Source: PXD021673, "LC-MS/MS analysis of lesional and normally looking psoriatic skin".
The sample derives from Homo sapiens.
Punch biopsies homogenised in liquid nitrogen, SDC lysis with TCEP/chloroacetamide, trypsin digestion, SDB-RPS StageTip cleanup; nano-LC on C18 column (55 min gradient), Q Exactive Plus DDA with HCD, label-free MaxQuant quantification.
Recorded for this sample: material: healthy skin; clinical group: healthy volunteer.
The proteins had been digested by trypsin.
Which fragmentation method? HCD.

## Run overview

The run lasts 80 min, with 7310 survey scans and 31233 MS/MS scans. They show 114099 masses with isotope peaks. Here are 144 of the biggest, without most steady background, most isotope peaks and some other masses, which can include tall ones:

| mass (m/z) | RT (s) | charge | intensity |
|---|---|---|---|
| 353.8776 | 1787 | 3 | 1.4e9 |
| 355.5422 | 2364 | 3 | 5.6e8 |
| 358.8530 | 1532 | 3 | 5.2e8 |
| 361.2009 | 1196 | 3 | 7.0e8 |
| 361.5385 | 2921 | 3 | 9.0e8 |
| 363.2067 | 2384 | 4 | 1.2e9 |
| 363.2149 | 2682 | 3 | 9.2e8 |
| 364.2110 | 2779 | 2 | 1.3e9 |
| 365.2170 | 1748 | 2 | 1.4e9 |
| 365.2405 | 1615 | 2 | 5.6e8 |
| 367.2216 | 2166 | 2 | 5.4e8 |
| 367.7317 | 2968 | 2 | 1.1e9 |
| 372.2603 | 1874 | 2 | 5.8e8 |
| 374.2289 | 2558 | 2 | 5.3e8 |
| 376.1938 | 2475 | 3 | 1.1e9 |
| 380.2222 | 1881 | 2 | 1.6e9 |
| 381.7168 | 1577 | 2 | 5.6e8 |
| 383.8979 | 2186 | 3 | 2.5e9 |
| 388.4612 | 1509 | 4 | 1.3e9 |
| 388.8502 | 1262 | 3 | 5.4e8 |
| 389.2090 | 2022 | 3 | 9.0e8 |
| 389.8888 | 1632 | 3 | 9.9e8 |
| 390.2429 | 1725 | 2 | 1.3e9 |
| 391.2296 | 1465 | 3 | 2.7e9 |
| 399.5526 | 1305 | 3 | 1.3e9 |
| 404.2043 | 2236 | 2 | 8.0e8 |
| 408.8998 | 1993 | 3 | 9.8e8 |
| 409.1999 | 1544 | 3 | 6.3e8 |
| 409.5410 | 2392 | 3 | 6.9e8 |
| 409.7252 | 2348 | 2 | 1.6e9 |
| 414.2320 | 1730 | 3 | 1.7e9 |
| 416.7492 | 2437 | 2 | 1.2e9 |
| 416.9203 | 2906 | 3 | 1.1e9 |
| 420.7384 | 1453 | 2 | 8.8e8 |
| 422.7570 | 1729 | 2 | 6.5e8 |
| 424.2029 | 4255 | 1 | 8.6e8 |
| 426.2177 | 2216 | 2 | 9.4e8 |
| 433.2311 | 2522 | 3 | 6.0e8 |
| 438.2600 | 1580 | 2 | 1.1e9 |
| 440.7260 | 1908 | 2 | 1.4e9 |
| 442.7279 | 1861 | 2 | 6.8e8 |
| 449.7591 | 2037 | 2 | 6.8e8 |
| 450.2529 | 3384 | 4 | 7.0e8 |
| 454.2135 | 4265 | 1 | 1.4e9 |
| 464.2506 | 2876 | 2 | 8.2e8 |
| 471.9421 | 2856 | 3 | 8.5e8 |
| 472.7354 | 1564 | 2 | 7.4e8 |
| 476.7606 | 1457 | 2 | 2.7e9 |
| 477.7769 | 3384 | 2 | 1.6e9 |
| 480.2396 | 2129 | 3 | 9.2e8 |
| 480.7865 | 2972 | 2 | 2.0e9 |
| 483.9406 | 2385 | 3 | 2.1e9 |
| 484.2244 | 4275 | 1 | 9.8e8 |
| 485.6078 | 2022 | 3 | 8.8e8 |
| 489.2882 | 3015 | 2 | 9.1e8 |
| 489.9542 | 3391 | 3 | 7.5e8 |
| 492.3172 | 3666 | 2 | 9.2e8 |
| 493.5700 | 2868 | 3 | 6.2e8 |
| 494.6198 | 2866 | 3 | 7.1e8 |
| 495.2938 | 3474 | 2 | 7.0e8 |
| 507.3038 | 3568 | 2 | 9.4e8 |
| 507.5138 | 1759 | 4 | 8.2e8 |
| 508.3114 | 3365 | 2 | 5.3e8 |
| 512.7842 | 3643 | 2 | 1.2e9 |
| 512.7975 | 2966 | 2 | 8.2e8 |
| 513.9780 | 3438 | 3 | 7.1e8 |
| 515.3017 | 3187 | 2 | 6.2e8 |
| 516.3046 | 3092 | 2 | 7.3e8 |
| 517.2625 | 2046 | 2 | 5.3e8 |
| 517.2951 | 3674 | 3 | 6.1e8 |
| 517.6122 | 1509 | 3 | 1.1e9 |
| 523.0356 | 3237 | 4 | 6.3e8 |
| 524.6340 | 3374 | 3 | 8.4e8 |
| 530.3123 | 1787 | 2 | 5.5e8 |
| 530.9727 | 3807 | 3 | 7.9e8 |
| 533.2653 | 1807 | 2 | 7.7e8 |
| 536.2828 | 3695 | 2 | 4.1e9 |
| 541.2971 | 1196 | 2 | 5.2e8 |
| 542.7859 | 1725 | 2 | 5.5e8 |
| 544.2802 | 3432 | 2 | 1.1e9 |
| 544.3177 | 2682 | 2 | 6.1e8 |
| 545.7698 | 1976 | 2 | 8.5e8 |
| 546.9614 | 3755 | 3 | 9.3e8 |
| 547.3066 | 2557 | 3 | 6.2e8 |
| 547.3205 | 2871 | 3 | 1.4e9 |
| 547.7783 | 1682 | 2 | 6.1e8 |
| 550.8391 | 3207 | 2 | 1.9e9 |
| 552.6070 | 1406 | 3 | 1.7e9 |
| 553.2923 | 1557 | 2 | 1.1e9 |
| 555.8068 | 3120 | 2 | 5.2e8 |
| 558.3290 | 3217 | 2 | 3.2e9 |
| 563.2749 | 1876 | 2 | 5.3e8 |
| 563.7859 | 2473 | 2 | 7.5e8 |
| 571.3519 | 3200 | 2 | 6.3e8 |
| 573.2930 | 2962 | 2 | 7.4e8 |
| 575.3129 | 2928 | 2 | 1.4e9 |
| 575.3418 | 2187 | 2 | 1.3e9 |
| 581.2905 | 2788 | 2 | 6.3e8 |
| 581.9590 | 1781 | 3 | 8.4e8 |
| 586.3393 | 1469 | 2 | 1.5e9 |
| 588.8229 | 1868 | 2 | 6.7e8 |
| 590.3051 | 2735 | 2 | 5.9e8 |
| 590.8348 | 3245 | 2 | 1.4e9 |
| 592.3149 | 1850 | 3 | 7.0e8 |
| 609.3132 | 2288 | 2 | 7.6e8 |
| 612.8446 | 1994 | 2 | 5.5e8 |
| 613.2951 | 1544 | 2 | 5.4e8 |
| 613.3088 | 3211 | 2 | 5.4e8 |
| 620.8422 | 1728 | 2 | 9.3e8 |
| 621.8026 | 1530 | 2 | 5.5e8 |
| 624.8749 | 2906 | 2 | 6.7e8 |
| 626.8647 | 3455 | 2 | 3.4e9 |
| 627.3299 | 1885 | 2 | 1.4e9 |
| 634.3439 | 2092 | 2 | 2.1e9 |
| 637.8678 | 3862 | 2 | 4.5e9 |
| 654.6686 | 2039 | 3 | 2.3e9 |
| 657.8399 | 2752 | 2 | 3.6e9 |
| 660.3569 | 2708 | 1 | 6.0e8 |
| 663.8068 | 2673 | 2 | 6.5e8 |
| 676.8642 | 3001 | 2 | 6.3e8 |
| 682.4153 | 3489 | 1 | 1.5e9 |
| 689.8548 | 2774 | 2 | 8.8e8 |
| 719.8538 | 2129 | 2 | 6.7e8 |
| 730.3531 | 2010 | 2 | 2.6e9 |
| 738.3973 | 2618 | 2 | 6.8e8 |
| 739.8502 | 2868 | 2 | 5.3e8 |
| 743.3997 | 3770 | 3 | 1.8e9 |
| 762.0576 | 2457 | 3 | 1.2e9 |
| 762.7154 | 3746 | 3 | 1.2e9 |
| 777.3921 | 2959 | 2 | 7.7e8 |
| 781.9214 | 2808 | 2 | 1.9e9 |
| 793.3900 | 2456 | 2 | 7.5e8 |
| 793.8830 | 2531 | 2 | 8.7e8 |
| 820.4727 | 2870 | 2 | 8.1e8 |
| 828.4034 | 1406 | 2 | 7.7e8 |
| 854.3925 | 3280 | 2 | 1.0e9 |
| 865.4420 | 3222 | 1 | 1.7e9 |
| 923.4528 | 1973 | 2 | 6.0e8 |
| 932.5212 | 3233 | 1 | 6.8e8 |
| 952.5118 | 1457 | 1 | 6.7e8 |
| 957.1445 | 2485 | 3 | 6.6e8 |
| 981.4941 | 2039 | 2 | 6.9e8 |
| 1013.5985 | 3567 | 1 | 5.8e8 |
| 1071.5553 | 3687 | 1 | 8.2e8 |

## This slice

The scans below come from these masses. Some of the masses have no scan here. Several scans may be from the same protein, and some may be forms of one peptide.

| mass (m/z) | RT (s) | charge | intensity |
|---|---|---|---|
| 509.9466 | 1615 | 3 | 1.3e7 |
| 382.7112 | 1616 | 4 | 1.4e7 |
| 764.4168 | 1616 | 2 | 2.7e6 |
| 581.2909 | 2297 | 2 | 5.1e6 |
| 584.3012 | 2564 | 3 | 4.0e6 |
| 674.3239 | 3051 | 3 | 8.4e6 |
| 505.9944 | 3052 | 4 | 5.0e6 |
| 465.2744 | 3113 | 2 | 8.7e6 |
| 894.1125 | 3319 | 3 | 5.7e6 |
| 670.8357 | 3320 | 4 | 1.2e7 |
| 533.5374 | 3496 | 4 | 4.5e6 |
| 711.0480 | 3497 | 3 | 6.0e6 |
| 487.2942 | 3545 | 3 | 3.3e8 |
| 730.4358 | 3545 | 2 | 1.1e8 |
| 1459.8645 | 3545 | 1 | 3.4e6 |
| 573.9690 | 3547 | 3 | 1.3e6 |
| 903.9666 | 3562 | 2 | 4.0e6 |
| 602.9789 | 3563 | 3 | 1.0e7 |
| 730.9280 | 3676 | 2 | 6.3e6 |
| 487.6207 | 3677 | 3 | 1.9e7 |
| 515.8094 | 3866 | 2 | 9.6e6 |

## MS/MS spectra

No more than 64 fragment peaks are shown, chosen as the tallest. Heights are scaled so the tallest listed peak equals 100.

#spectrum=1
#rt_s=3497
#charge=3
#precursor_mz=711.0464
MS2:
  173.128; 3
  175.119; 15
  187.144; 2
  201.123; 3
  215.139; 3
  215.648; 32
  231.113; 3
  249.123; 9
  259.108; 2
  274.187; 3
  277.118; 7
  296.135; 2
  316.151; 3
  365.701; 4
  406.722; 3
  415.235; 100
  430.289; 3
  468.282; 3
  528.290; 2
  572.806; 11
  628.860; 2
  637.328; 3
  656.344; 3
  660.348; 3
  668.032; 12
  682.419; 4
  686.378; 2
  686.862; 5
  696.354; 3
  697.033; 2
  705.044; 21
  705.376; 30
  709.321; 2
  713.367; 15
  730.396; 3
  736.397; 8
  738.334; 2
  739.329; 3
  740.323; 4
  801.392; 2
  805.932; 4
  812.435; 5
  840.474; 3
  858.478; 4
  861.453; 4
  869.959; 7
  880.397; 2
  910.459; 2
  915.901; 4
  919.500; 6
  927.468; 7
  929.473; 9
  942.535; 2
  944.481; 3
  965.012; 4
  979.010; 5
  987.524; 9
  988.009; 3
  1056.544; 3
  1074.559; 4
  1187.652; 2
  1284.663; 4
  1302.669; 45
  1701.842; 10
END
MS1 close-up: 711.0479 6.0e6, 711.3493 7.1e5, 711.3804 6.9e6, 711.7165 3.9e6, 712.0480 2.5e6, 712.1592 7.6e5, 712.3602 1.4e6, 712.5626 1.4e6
Putative peptide: EFVQRVVESLDVGQDRVR - high
Identified fragments: 175.12 y1, 274.19 y2, 430.29 y3, 215.65 y3++, 730.40 y6, 365.70 y6++, 415.24 y7++, 944.48 y8, 572.81 y10++, 637.33 y11++, 686.86 y12++, 736.40 y13++, 668.03 y17+++, 277.12 b2, 660.35 b5, 858.48 b7, 987.52 b8, 1074.56 b9, 1302.67 b11, 1701.84 b15, 929.47 b16++, 979.01 b17++, 528.29 y4-NH3, 656.34 y5-NH3, 713.37 y6-NH3, 812.44 y7-NH3, 406.72 y7-NH3++, 927.47 y8-NH3, 805.93 y14-NH3++, 869.96 y15-NH3++, 919.50 y16-NH3++, 259.11 b2-H2O, 840.47 b7-H2O, 1056.54 b9-H2O, 1284.66 b11-H2O, 249.12 a2, 705.04 precursor-H2O+++, 705.38 precursor-NH3+++, 173.13 int SL-CO, 201.12 int SL, 316.15 int VES

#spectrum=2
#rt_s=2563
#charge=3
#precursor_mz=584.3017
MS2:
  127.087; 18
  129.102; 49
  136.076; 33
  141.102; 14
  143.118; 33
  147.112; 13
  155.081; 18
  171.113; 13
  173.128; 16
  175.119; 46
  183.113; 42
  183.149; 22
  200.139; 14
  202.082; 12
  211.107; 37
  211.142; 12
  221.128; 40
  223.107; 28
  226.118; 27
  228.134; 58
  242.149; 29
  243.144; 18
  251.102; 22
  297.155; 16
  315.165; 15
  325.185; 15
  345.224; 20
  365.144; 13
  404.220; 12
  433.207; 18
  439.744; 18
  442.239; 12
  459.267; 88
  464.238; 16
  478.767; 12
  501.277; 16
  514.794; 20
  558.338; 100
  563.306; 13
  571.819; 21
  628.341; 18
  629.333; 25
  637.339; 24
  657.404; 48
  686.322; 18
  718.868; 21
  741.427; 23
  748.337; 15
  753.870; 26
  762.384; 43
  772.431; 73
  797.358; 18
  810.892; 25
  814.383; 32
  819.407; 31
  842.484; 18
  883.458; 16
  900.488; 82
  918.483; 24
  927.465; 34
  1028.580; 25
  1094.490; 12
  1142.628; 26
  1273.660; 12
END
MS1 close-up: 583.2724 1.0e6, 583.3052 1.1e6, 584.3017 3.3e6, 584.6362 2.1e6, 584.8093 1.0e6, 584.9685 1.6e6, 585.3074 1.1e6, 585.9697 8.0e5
Putative peptide: LNSYMNKQDVVNAVR - high
Identified fragments: 175.12 y1, 345.22 y3, 459.27 y4, 558.34 y5, 657.40 y6, 772.43 y7, 900.49 y8, 1028.58 y9, 514.79 y9++, 1142.63 y10, 571.82 y10++, 1273.66 y11, 637.34 y11++, 718.87 y12++, 762.38 y13++, 819.41 y14++, 228.13 b2, 315.17 b3, 1094.49 b9, 442.24 y4-NH3, 883.46 y8-NH3, 563.31 y10-NH3++, 753.87 y13-NH3++, 810.89 y14-NH3++, 211.11 b2-NH3, 297.16 b3-H2O, 200.14 a2, 143.12 int AV-CO, 171.11 int AV, 202.08 int NS, 223.11 int SY-CO, 243.14 int NK, 251.10 int SY, 365.14 int NSY, 136.08 immonium Y

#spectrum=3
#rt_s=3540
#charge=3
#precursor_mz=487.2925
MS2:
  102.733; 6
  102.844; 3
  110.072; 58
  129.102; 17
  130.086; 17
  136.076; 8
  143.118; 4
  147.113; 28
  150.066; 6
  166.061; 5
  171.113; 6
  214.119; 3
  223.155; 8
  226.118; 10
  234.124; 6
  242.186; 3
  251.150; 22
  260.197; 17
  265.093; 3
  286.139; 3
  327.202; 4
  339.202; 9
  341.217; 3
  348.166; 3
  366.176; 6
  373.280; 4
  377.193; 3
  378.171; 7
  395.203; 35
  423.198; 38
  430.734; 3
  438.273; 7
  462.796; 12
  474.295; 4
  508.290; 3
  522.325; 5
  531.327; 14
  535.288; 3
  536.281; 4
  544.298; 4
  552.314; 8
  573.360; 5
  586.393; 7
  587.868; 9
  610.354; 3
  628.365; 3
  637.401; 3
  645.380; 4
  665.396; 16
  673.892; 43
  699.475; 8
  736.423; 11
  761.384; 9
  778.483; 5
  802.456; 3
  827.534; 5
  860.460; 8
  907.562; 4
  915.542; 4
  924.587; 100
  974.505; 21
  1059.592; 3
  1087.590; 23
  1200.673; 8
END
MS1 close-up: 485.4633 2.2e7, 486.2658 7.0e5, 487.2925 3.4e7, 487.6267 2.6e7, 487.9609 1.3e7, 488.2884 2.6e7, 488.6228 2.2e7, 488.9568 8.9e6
Putative peptide: IGDLHPQIVNLLK - high
Identified fragments: 147.11 y1, 260.20 y2, 373.28 y3, 586.39 y5, 699.48 y6, 827.53 y7, 924.59 y8, 462.80 y8++, 531.33 y9++, 587.87 y10++, 645.38 y11++, 673.89 y12++, 171.11 b2, 286.14 b3, 536.28 b5, 1087.59 b10, 544.30 b10++, 1200.67 b11, 129.10 y1-H2O, 130.09 y1-NH3, 242.19 y2-H2O, 907.56 y8-NH3, 535.29 b10-H2O++, 143.12 a2, 508.29 a5, 1059.59 a10, 214.12 int VN, 223.16 int LH-CO, 226.12 int PQ, 251.15 int LH, 327.20 int IVN, 339.20 int PQI, 341.22 int QIV, 366.18 int DLH, 423.20 int GDLH, 438.27 int PQIV, 552.31 int PQIVN, 665.40 int PQIVNL, 110.07 immonium H
Probable second peptide in the scan: VKDLATVYVDVLK [z=3] - 474.30 y4, 573.36 y5, 628.37 b6, 736.42 y6

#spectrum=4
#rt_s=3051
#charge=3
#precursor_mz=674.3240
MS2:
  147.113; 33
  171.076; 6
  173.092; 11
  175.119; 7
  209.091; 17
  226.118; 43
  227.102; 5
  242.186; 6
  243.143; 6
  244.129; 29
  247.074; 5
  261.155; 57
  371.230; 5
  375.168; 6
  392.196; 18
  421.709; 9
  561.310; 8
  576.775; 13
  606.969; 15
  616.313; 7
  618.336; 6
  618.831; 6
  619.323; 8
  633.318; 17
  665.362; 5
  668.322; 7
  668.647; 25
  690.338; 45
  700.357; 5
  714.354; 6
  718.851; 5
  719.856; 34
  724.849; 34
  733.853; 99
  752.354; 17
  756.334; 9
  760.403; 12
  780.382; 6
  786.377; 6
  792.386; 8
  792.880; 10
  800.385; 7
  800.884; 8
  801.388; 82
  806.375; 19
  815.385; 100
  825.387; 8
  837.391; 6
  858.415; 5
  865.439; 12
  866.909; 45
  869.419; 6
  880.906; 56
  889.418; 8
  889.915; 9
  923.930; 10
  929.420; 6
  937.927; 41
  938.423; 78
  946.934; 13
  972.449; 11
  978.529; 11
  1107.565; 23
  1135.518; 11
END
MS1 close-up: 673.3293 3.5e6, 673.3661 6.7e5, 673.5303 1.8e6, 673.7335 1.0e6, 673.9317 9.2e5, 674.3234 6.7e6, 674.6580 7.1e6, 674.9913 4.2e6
Putative peptide: SDRTRPEFYLNSYMNK - high
Identified fragments: 147.11 y1, 261.16 y2, 392.20 y3, 756.33 y6, 869.42 y7, 606.97 y14+++, 616.31 b5, 421.71 b7++, 576.78 b9++, 633.32 b10++, 690.34 b11++, 733.85 b12++, 815.39 b13++, 880.91 b14++, 937.93 b15++, 243.14 y2-H2O, 244.13 y2-NH3, 375.17 y3-NH3, 825.39 b7-NH3, 972.45 b8-NH3, 1135.52 b9-NH3, 724.85 b12-H2O++, 806.38 b13-H2O++, 929.42 b15-NH3++, 668.32 precursor-H2O+++, 668.65 precursor-NH3+++, 209.09 int PE-H2O, 227.10 int PE, 938.42 b15++ 13C

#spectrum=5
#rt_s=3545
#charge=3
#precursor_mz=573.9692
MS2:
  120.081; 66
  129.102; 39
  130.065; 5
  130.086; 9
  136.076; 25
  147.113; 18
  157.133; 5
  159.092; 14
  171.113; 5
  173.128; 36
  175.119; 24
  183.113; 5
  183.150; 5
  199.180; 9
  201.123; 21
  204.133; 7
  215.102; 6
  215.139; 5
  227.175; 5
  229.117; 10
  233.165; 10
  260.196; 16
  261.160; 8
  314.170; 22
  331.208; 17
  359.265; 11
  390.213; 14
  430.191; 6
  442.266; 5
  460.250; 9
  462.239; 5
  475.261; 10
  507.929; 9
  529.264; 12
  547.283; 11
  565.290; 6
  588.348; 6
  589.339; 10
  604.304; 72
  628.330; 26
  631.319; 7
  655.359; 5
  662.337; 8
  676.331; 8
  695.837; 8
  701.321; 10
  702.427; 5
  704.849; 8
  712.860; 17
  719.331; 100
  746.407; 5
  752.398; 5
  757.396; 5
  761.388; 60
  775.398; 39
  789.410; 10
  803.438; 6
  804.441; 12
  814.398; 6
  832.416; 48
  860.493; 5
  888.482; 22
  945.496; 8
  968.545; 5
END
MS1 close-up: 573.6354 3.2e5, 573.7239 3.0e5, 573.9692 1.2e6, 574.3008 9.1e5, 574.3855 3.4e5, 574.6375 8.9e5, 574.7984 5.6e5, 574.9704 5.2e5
Putative peptide: GEKDVVFLLDGSEGVR - high
Identified fragments: 175.12 y1, 331.21 y3, 460.25 y4, 547.28 y5, 604.30 y6, 719.33 y7, 832.42 y8, 945.50 y9, 430.19 b4, 529.26 b5, 628.33 b6, 775.40 b7, 888.48 b8, 701.32 y7-H2O, 814.40 y8-H2O, 860.49 a8, 199.18 int LL-CO, 201.12 int LD-CO, 215.10 int DV, 227.18 int LL, 229.12 int LD, 233.17 int FL-CO, 261.16 int FL, 314.17 int DVV, 442.27 int KDVV, 120.08 immonium F

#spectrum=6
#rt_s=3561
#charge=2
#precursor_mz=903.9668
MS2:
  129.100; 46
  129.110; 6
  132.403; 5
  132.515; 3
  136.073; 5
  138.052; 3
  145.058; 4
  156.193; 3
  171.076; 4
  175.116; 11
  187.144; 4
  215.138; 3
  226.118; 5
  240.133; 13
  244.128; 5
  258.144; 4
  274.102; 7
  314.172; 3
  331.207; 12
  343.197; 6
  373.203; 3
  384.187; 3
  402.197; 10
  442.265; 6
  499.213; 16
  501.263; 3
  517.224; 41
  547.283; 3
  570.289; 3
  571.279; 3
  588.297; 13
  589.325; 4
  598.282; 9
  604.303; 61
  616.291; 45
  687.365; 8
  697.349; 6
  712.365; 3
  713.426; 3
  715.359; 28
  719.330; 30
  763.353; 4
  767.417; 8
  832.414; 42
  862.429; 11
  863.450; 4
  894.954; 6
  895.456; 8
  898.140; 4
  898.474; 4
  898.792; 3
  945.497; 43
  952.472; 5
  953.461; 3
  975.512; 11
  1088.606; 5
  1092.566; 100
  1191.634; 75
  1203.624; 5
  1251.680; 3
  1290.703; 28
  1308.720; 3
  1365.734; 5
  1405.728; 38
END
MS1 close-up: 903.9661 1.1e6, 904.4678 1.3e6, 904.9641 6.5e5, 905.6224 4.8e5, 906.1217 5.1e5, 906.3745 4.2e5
Against scan 5, the neutral mass is about 87.03 Da heavier. Recurring here: scan 5's y1, y3, y5, y6, y7, y8 and y9. Moved by the same mass: scan 5's b4 to 517.22 (b5 here), b5 to 616.29 (b6 here), b6 to 715.36 (b7 here), b7 to 862.43 (b8 here), b8 to 975.51 (b9 here).
Putative peptide: SGEKDVVFLLDGSEGVR - high
Identified fragments: 175.12 y1, 331.21 y3, 547.28 y5, 604.30 y6, 719.33 y7, 832.41 y8, 945.50 y9, 1092.57 y10, 1191.63 y11, 1290.70 y12, 1405.73 y13, 767.42 y14++, 274.10 b3, 402.20 b4, 517.22 b5, 616.29 b6, 715.36 b7, 862.43 b8, 975.51 b9, 1203.62 b11, 384.19 b4-H2O, 499.21 b5-H2O, 598.28 b6-H2O, 697.35 b7-H2O, 588.30 a6, 687.37 a7, 894.95 precursor-H2O++, 895.46 precursor-NH3++, 240.13 int EK-H2O, 244.13 int KD, 258.14 int EK, 314.17 int DVV, 343.20 int KDV, 442.27 int KDVV

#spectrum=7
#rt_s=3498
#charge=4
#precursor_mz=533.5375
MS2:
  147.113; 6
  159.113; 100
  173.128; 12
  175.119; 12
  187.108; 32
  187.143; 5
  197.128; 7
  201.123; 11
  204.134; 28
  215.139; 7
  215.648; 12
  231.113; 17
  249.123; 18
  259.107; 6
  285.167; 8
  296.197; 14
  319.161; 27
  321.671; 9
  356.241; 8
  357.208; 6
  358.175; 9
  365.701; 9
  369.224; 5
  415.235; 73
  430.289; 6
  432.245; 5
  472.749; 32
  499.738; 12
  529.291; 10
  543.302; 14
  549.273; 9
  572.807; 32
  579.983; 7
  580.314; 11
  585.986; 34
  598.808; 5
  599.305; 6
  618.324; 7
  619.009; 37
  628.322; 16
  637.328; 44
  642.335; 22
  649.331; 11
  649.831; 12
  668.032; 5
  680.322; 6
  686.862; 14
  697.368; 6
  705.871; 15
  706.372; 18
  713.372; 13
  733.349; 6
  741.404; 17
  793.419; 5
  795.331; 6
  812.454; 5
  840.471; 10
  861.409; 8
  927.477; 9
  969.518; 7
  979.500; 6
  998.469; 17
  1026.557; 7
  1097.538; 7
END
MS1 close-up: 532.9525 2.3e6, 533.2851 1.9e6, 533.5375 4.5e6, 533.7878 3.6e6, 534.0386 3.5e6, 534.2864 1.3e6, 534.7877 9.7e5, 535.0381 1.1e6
Same neutral mass as scan 1, in a different charge state and at about the same time. Shared peaks include scan 1's y3, y3++, y6++, y7++, y10++, y11++, y12++ and y17+++.
Putative peptide: EFVQRVVESLDVGQDRVR - high
Identified fragments: 175.12 y1, 430.29 y3, 215.65 y3++, 365.70 y6++, 415.24 y7++, 472.75 y8++, 529.29 y9++, 572.81 y10++, 637.33 y11++, 686.86 y12++, 543.30 y14+++, 585.99 y15+++, 619.01 y16+++, 668.03 y17+++, 713.37 y6-NH3, 628.32 y11-H2O++, 259.11 b2-H2O, 358.18 b3-H2O, 642.34 b5-H2O, 321.67 b5-H2O++, 741.40 b6-H2O, 840.47 b7-H2O, 969.52 b8-H2O, 249.12 a2, 173.13 int SL-CO, 201.12 int SL, 285.17 int QR

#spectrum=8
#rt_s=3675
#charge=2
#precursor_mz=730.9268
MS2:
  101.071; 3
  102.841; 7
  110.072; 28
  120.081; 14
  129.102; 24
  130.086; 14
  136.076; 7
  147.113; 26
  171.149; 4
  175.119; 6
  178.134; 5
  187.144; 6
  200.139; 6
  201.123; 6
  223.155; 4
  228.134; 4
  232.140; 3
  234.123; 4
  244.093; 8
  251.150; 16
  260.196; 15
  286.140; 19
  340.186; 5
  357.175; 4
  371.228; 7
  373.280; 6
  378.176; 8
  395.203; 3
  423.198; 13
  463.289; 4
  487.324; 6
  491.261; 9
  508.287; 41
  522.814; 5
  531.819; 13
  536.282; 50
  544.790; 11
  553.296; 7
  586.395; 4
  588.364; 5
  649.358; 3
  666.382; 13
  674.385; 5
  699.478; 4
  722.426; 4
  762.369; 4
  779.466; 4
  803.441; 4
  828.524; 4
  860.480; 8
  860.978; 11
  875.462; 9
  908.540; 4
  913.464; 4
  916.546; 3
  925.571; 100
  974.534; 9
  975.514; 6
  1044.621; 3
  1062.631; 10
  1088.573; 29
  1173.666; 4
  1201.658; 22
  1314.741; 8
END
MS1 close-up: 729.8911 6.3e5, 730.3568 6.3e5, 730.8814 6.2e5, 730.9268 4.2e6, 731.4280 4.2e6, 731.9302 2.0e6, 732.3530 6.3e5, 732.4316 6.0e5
Compared with scan 3, this peptide measures about 0.98 Da heavier. Shared peaks include scan 3's b3, b5, y1, y2, y3, y5 and y6. Shifted by that mass, divided by the ion's charge: that scan's b10 to 1088.57, b10++ to 544.79, b11 to 1201.66, y7 to 828.52, y8 to 925.57.
Putative peptide: IGDLHPQ[+0.9840]IVNLLK - high
Identified fragments: 147.11 y1, 260.20 y2, 373.28 y3, 487.32 y4, 586.40 y5, 699.48 y6, 828.52 y7, 925.57 y8, 463.29 y8++, 1062.63 y9, 531.82 y9++, 588.36 y10++, 674.39 y12++, 286.14 b3, 536.28 b5, 875.46 b8, 974.53 b9, 1088.57 b10, 544.79 b10++, 1201.66 b11, 1314.74 b12, 129.10 y1-H2O, 130.09 y1-NH3, 908.54 y8-NH3, 649.36 b12-NH3++, 508.29 a5, 1173.67 a11, 200.14 int NL-CO, 223.16 int LH-CO, 228.13 int NL, 251.15 int LH, 340.19 int PQ[+0.9840]I, 423.20 int GDLH, 553.30 int PQ[+0.9840]IVN, 666.38 int PQ[+0.9840]IVNL, 110.07 immonium H

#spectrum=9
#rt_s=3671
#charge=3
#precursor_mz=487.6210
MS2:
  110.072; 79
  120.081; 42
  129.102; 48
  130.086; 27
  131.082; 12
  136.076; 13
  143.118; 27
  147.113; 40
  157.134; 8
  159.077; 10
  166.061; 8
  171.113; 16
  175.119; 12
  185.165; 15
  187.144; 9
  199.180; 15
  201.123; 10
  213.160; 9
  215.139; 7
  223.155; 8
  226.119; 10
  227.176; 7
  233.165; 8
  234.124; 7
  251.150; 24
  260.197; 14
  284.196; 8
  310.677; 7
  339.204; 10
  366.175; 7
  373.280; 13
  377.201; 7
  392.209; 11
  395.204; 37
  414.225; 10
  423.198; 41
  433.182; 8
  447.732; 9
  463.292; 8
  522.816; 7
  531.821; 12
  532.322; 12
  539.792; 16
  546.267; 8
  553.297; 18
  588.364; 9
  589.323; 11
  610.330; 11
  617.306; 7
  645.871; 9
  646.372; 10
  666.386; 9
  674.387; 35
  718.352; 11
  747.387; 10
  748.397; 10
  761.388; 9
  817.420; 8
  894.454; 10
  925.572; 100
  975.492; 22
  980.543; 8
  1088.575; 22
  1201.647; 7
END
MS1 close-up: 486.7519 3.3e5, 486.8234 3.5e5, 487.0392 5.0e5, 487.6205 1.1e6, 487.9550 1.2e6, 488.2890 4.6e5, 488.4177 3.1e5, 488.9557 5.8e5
Same neutral mass as scan 8, in a different charge state and at about the same time. A modification may sit on another residue here, which would move the fragments between the two sites. Shared peaks include that scan's y1, y2, y3, y8, y8++, y9++, y10++ and y12++.
Putative peptide: IGDLHPQIVN[+0.9840]LLK - fairly high; IGDLHPQ[+0.9840]IVNLLK - very low
Identified fragments, taking the likeliest candidate: 147.11 y1, 260.20 y2, 373.28 y3, 187.14 y3++, 925.57 y8, 463.29 y8++, 531.82 y9++, 588.36 y10++, 645.87 y11++, 674.39 y12++, 171.11 b2, 761.39 b7, 1088.58 b10, 1201.65 b11, 129.10 y1-H2O, 130.09 y1-NH3, 143.12 a2, 185.17 int IV-CO, 199.18 int LL-CO, 213.16 int IV, 223.16 int LH-CO, 226.12 int PQ, 227.18 int LL, 251.15 int LH, 339.20 int PQI, 366.18 int DLH, 423.20 int GDLH, 553.30 int PQIVN[+0.9840], 666.39 int PQIVN[+0.9840]L, 110.07 immonium H, 532.32 y9++ 13C, 646.37 y11++ 13C

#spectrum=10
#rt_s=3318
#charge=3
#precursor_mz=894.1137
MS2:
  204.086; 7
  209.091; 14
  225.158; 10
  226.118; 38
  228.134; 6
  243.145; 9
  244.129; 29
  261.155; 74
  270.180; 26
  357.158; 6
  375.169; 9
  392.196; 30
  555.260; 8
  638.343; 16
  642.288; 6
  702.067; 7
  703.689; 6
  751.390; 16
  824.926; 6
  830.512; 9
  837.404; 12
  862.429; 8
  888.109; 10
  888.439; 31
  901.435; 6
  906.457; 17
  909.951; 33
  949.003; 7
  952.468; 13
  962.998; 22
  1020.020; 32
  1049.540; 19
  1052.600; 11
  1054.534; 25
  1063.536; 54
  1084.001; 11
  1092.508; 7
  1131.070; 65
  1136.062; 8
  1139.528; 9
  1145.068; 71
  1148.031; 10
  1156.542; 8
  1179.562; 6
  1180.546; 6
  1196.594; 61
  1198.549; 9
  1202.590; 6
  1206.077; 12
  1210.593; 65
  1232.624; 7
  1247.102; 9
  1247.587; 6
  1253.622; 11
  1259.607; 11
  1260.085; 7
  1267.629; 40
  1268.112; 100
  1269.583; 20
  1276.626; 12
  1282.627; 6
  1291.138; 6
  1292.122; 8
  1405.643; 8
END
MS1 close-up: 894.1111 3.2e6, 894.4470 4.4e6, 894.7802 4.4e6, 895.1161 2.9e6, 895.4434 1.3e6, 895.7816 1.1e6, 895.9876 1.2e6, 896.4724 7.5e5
Relative to scan 4, this peptide measures about 659.37 Da heavier. Shared peaks include scan 4's y2 and y3. Moved by the same mass, divided by the ion's charge: scan 4's b7++ to 751.39 (b13++ here), b9++ to 906.46 (b15++ here), b10++ to 963.00 (b16++ here), b11++ to 1020.02 (b17++ here), b12++ to 1063.54 (b18++ here).
Putative peptide: VAVVQYSDRTRPEFYLNSYMNK - high
Identified fragments: 261.16 y2, 392.20 y3, 555.26 y4, 642.29 y5, 1405.64 y11, 909.95 y14++, 1092.51 y17++, 1156.54 y18++, 1206.08 y19++, 837.40 y20+++, 1291.14 y21++, 270.18 b3, 862.43 b8, 638.34 b11++, 751.39 b13++, 824.93 b14++, 906.46 b15++, 963.00 b16++, 1020.02 b17++, 1063.54 b18++, 1145.07 b19++, 1210.59 b20++, 243.15 y2-H2O, 244.13 y2-NH3, 375.17 y3-NH3, 901.44 y14-NH3++, 1084.00 y17-NH3++, 1148.03 y18-NH3++, 1247.10 y20-NH3++, 1054.53 b18-H2O++, 1136.06 b19-H2O++, 888.11 precursor-H2O+++, 888.44 precursor-NH3+++, 228.13 int VQ

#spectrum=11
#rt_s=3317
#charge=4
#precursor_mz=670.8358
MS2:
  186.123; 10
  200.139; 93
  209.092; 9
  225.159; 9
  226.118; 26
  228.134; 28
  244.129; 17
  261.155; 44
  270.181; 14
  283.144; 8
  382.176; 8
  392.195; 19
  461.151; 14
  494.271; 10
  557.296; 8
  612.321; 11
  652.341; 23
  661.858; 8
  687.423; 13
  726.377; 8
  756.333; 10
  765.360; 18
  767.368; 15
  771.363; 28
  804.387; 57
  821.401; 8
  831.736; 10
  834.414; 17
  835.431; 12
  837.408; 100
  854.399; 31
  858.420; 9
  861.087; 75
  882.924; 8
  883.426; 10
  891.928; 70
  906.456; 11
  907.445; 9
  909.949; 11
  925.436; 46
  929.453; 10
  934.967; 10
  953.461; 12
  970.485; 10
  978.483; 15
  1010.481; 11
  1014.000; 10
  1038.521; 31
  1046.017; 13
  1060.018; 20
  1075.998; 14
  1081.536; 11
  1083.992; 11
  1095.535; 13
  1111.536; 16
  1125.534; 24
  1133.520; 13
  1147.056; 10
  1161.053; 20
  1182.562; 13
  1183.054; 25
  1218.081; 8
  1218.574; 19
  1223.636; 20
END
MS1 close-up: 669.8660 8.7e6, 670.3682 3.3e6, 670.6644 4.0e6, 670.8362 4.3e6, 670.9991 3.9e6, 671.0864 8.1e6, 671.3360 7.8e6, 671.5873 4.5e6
The same neutral mass as scan 10, at another charge and at about the same time. Shared peaks include scan 10's b3, b15++, y2, y3, y14++ and y20+++.
Putative peptide: VAVVQYSDRTRPEFYLNSYMNK - fairly high
Identified fragments: 261.16 y2, 392.20 y3, 756.33 y6, 909.95 y14++, 771.36 y18+++, 804.39 y19+++, 837.41 y20+++, 861.09 y21+++, 270.18 b3, 906.46 b15++, 244.13 y2-NH3, 1083.99 y17-NH3++

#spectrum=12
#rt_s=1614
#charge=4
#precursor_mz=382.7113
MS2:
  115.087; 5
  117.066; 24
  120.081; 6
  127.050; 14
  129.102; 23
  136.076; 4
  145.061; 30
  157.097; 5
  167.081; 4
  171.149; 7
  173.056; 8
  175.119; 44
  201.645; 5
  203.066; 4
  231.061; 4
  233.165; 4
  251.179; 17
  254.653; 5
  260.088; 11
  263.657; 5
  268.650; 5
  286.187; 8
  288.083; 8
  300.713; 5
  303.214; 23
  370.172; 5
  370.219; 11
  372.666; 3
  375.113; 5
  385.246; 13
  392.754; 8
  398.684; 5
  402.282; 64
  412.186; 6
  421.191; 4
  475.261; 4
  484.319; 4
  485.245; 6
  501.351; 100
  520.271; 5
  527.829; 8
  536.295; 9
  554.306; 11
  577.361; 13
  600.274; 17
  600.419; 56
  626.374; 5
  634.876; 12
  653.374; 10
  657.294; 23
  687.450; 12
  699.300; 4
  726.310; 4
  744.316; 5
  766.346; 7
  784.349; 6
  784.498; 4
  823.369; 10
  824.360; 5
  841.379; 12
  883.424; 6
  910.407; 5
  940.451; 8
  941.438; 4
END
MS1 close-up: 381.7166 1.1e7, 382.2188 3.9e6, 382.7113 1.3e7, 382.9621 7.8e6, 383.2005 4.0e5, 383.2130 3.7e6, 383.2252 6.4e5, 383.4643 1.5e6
Putative peptide: SGDDVRNPSVVVKR - high
Identified fragments: 175.12 y1, 303.21 y2, 402.28 y3, 201.65 y3++, 501.35 y4, 251.18 y4++, 600.42 y5, 300.71 y5++, 687.45 y6, 784.50 y7, 392.75 y7++, 527.83 y9++, 577.36 y10++, 385.25 y10+++, 634.88 y11++, 145.06 b2, 260.09 b3, 375.11 b4, 372.67 b7++, 841.38 b8, 421.19 b8++, 286.19 y2-NH3, 484.32 y4-NH3, 127.05 b2-H2O, 726.31 b7-H2O, 823.37 b8-H2O, 824.36 b8-NH3, 412.19 b8-H2O++, 910.41 b9-H2O, 117.07 a2, 173.06 int GD, 203.07 int DD-CO, 231.06 int DD, 288.08 int GDD, 370.22 int VRN, 485.25 int DVRN

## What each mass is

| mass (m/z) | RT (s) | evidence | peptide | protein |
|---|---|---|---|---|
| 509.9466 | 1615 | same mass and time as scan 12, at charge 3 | SGDDVRNPSVVVKR | COL6A3 |
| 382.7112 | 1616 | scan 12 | SGDDVRNPSVVVKR | COL6A3 |
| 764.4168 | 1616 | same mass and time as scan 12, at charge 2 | SGDDVRNPSVVVKR | COL6A3 |
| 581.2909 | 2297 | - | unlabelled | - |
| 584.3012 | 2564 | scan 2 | LNSYMNKQDVVNAVR | COL6A3 |
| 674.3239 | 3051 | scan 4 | SDRTRPEFYLNSYMNK | COL6A3 |
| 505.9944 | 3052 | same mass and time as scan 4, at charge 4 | SDRTRPEFYLNSYMNK | COL6A3 |
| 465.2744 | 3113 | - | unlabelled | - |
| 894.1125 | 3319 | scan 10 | VAVVQYSDRTRPEFYLNSYMNK | COL6A3 |
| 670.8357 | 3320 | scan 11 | VAVVQYSDRTRPEFYLNSYMNK | COL6A3 |
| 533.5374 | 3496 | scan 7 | EFVQRVVESLDVGQDRVR | COL6A3 |
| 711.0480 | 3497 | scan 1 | EFVQRVVESLDVGQDRVR | COL6A3 |
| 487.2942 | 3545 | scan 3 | IGDLHPQIVNLLK | COL6A3 |
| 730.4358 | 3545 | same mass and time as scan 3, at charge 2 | IGDLHPQIVNLLK | COL6A3 |
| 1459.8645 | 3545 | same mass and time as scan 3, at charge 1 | IGDLHPQIVNLLK | COL6A3 |
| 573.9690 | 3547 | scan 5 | GEKDVVFLLDGSEGVR | COL6A3 |
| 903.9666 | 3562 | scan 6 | SGEKDVVFLLDGSEGVR | COL6A3 |
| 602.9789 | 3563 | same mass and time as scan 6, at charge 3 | SGEKDVVFLLDGSEGVR | COL6A3 |
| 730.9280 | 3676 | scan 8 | IGDLHPQ[+0.9840]IVNLLK | COL6A3 |
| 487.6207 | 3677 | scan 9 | IGDLHPQIVN[+0.9840]LLK (site uncertain) | COL6A3 |
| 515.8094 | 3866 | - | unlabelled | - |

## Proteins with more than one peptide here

- Scans 1, 2, 3, 4, 5, 6, 7, 8, 9, 10, 11 and 12: 8 peptides of Collagen alpha-3(VI) chain (COL6A3, P12111). These scans cover residues 1002-1014, 1025-1041, 1049-1096 and 1144-1157 of its 3177 residues.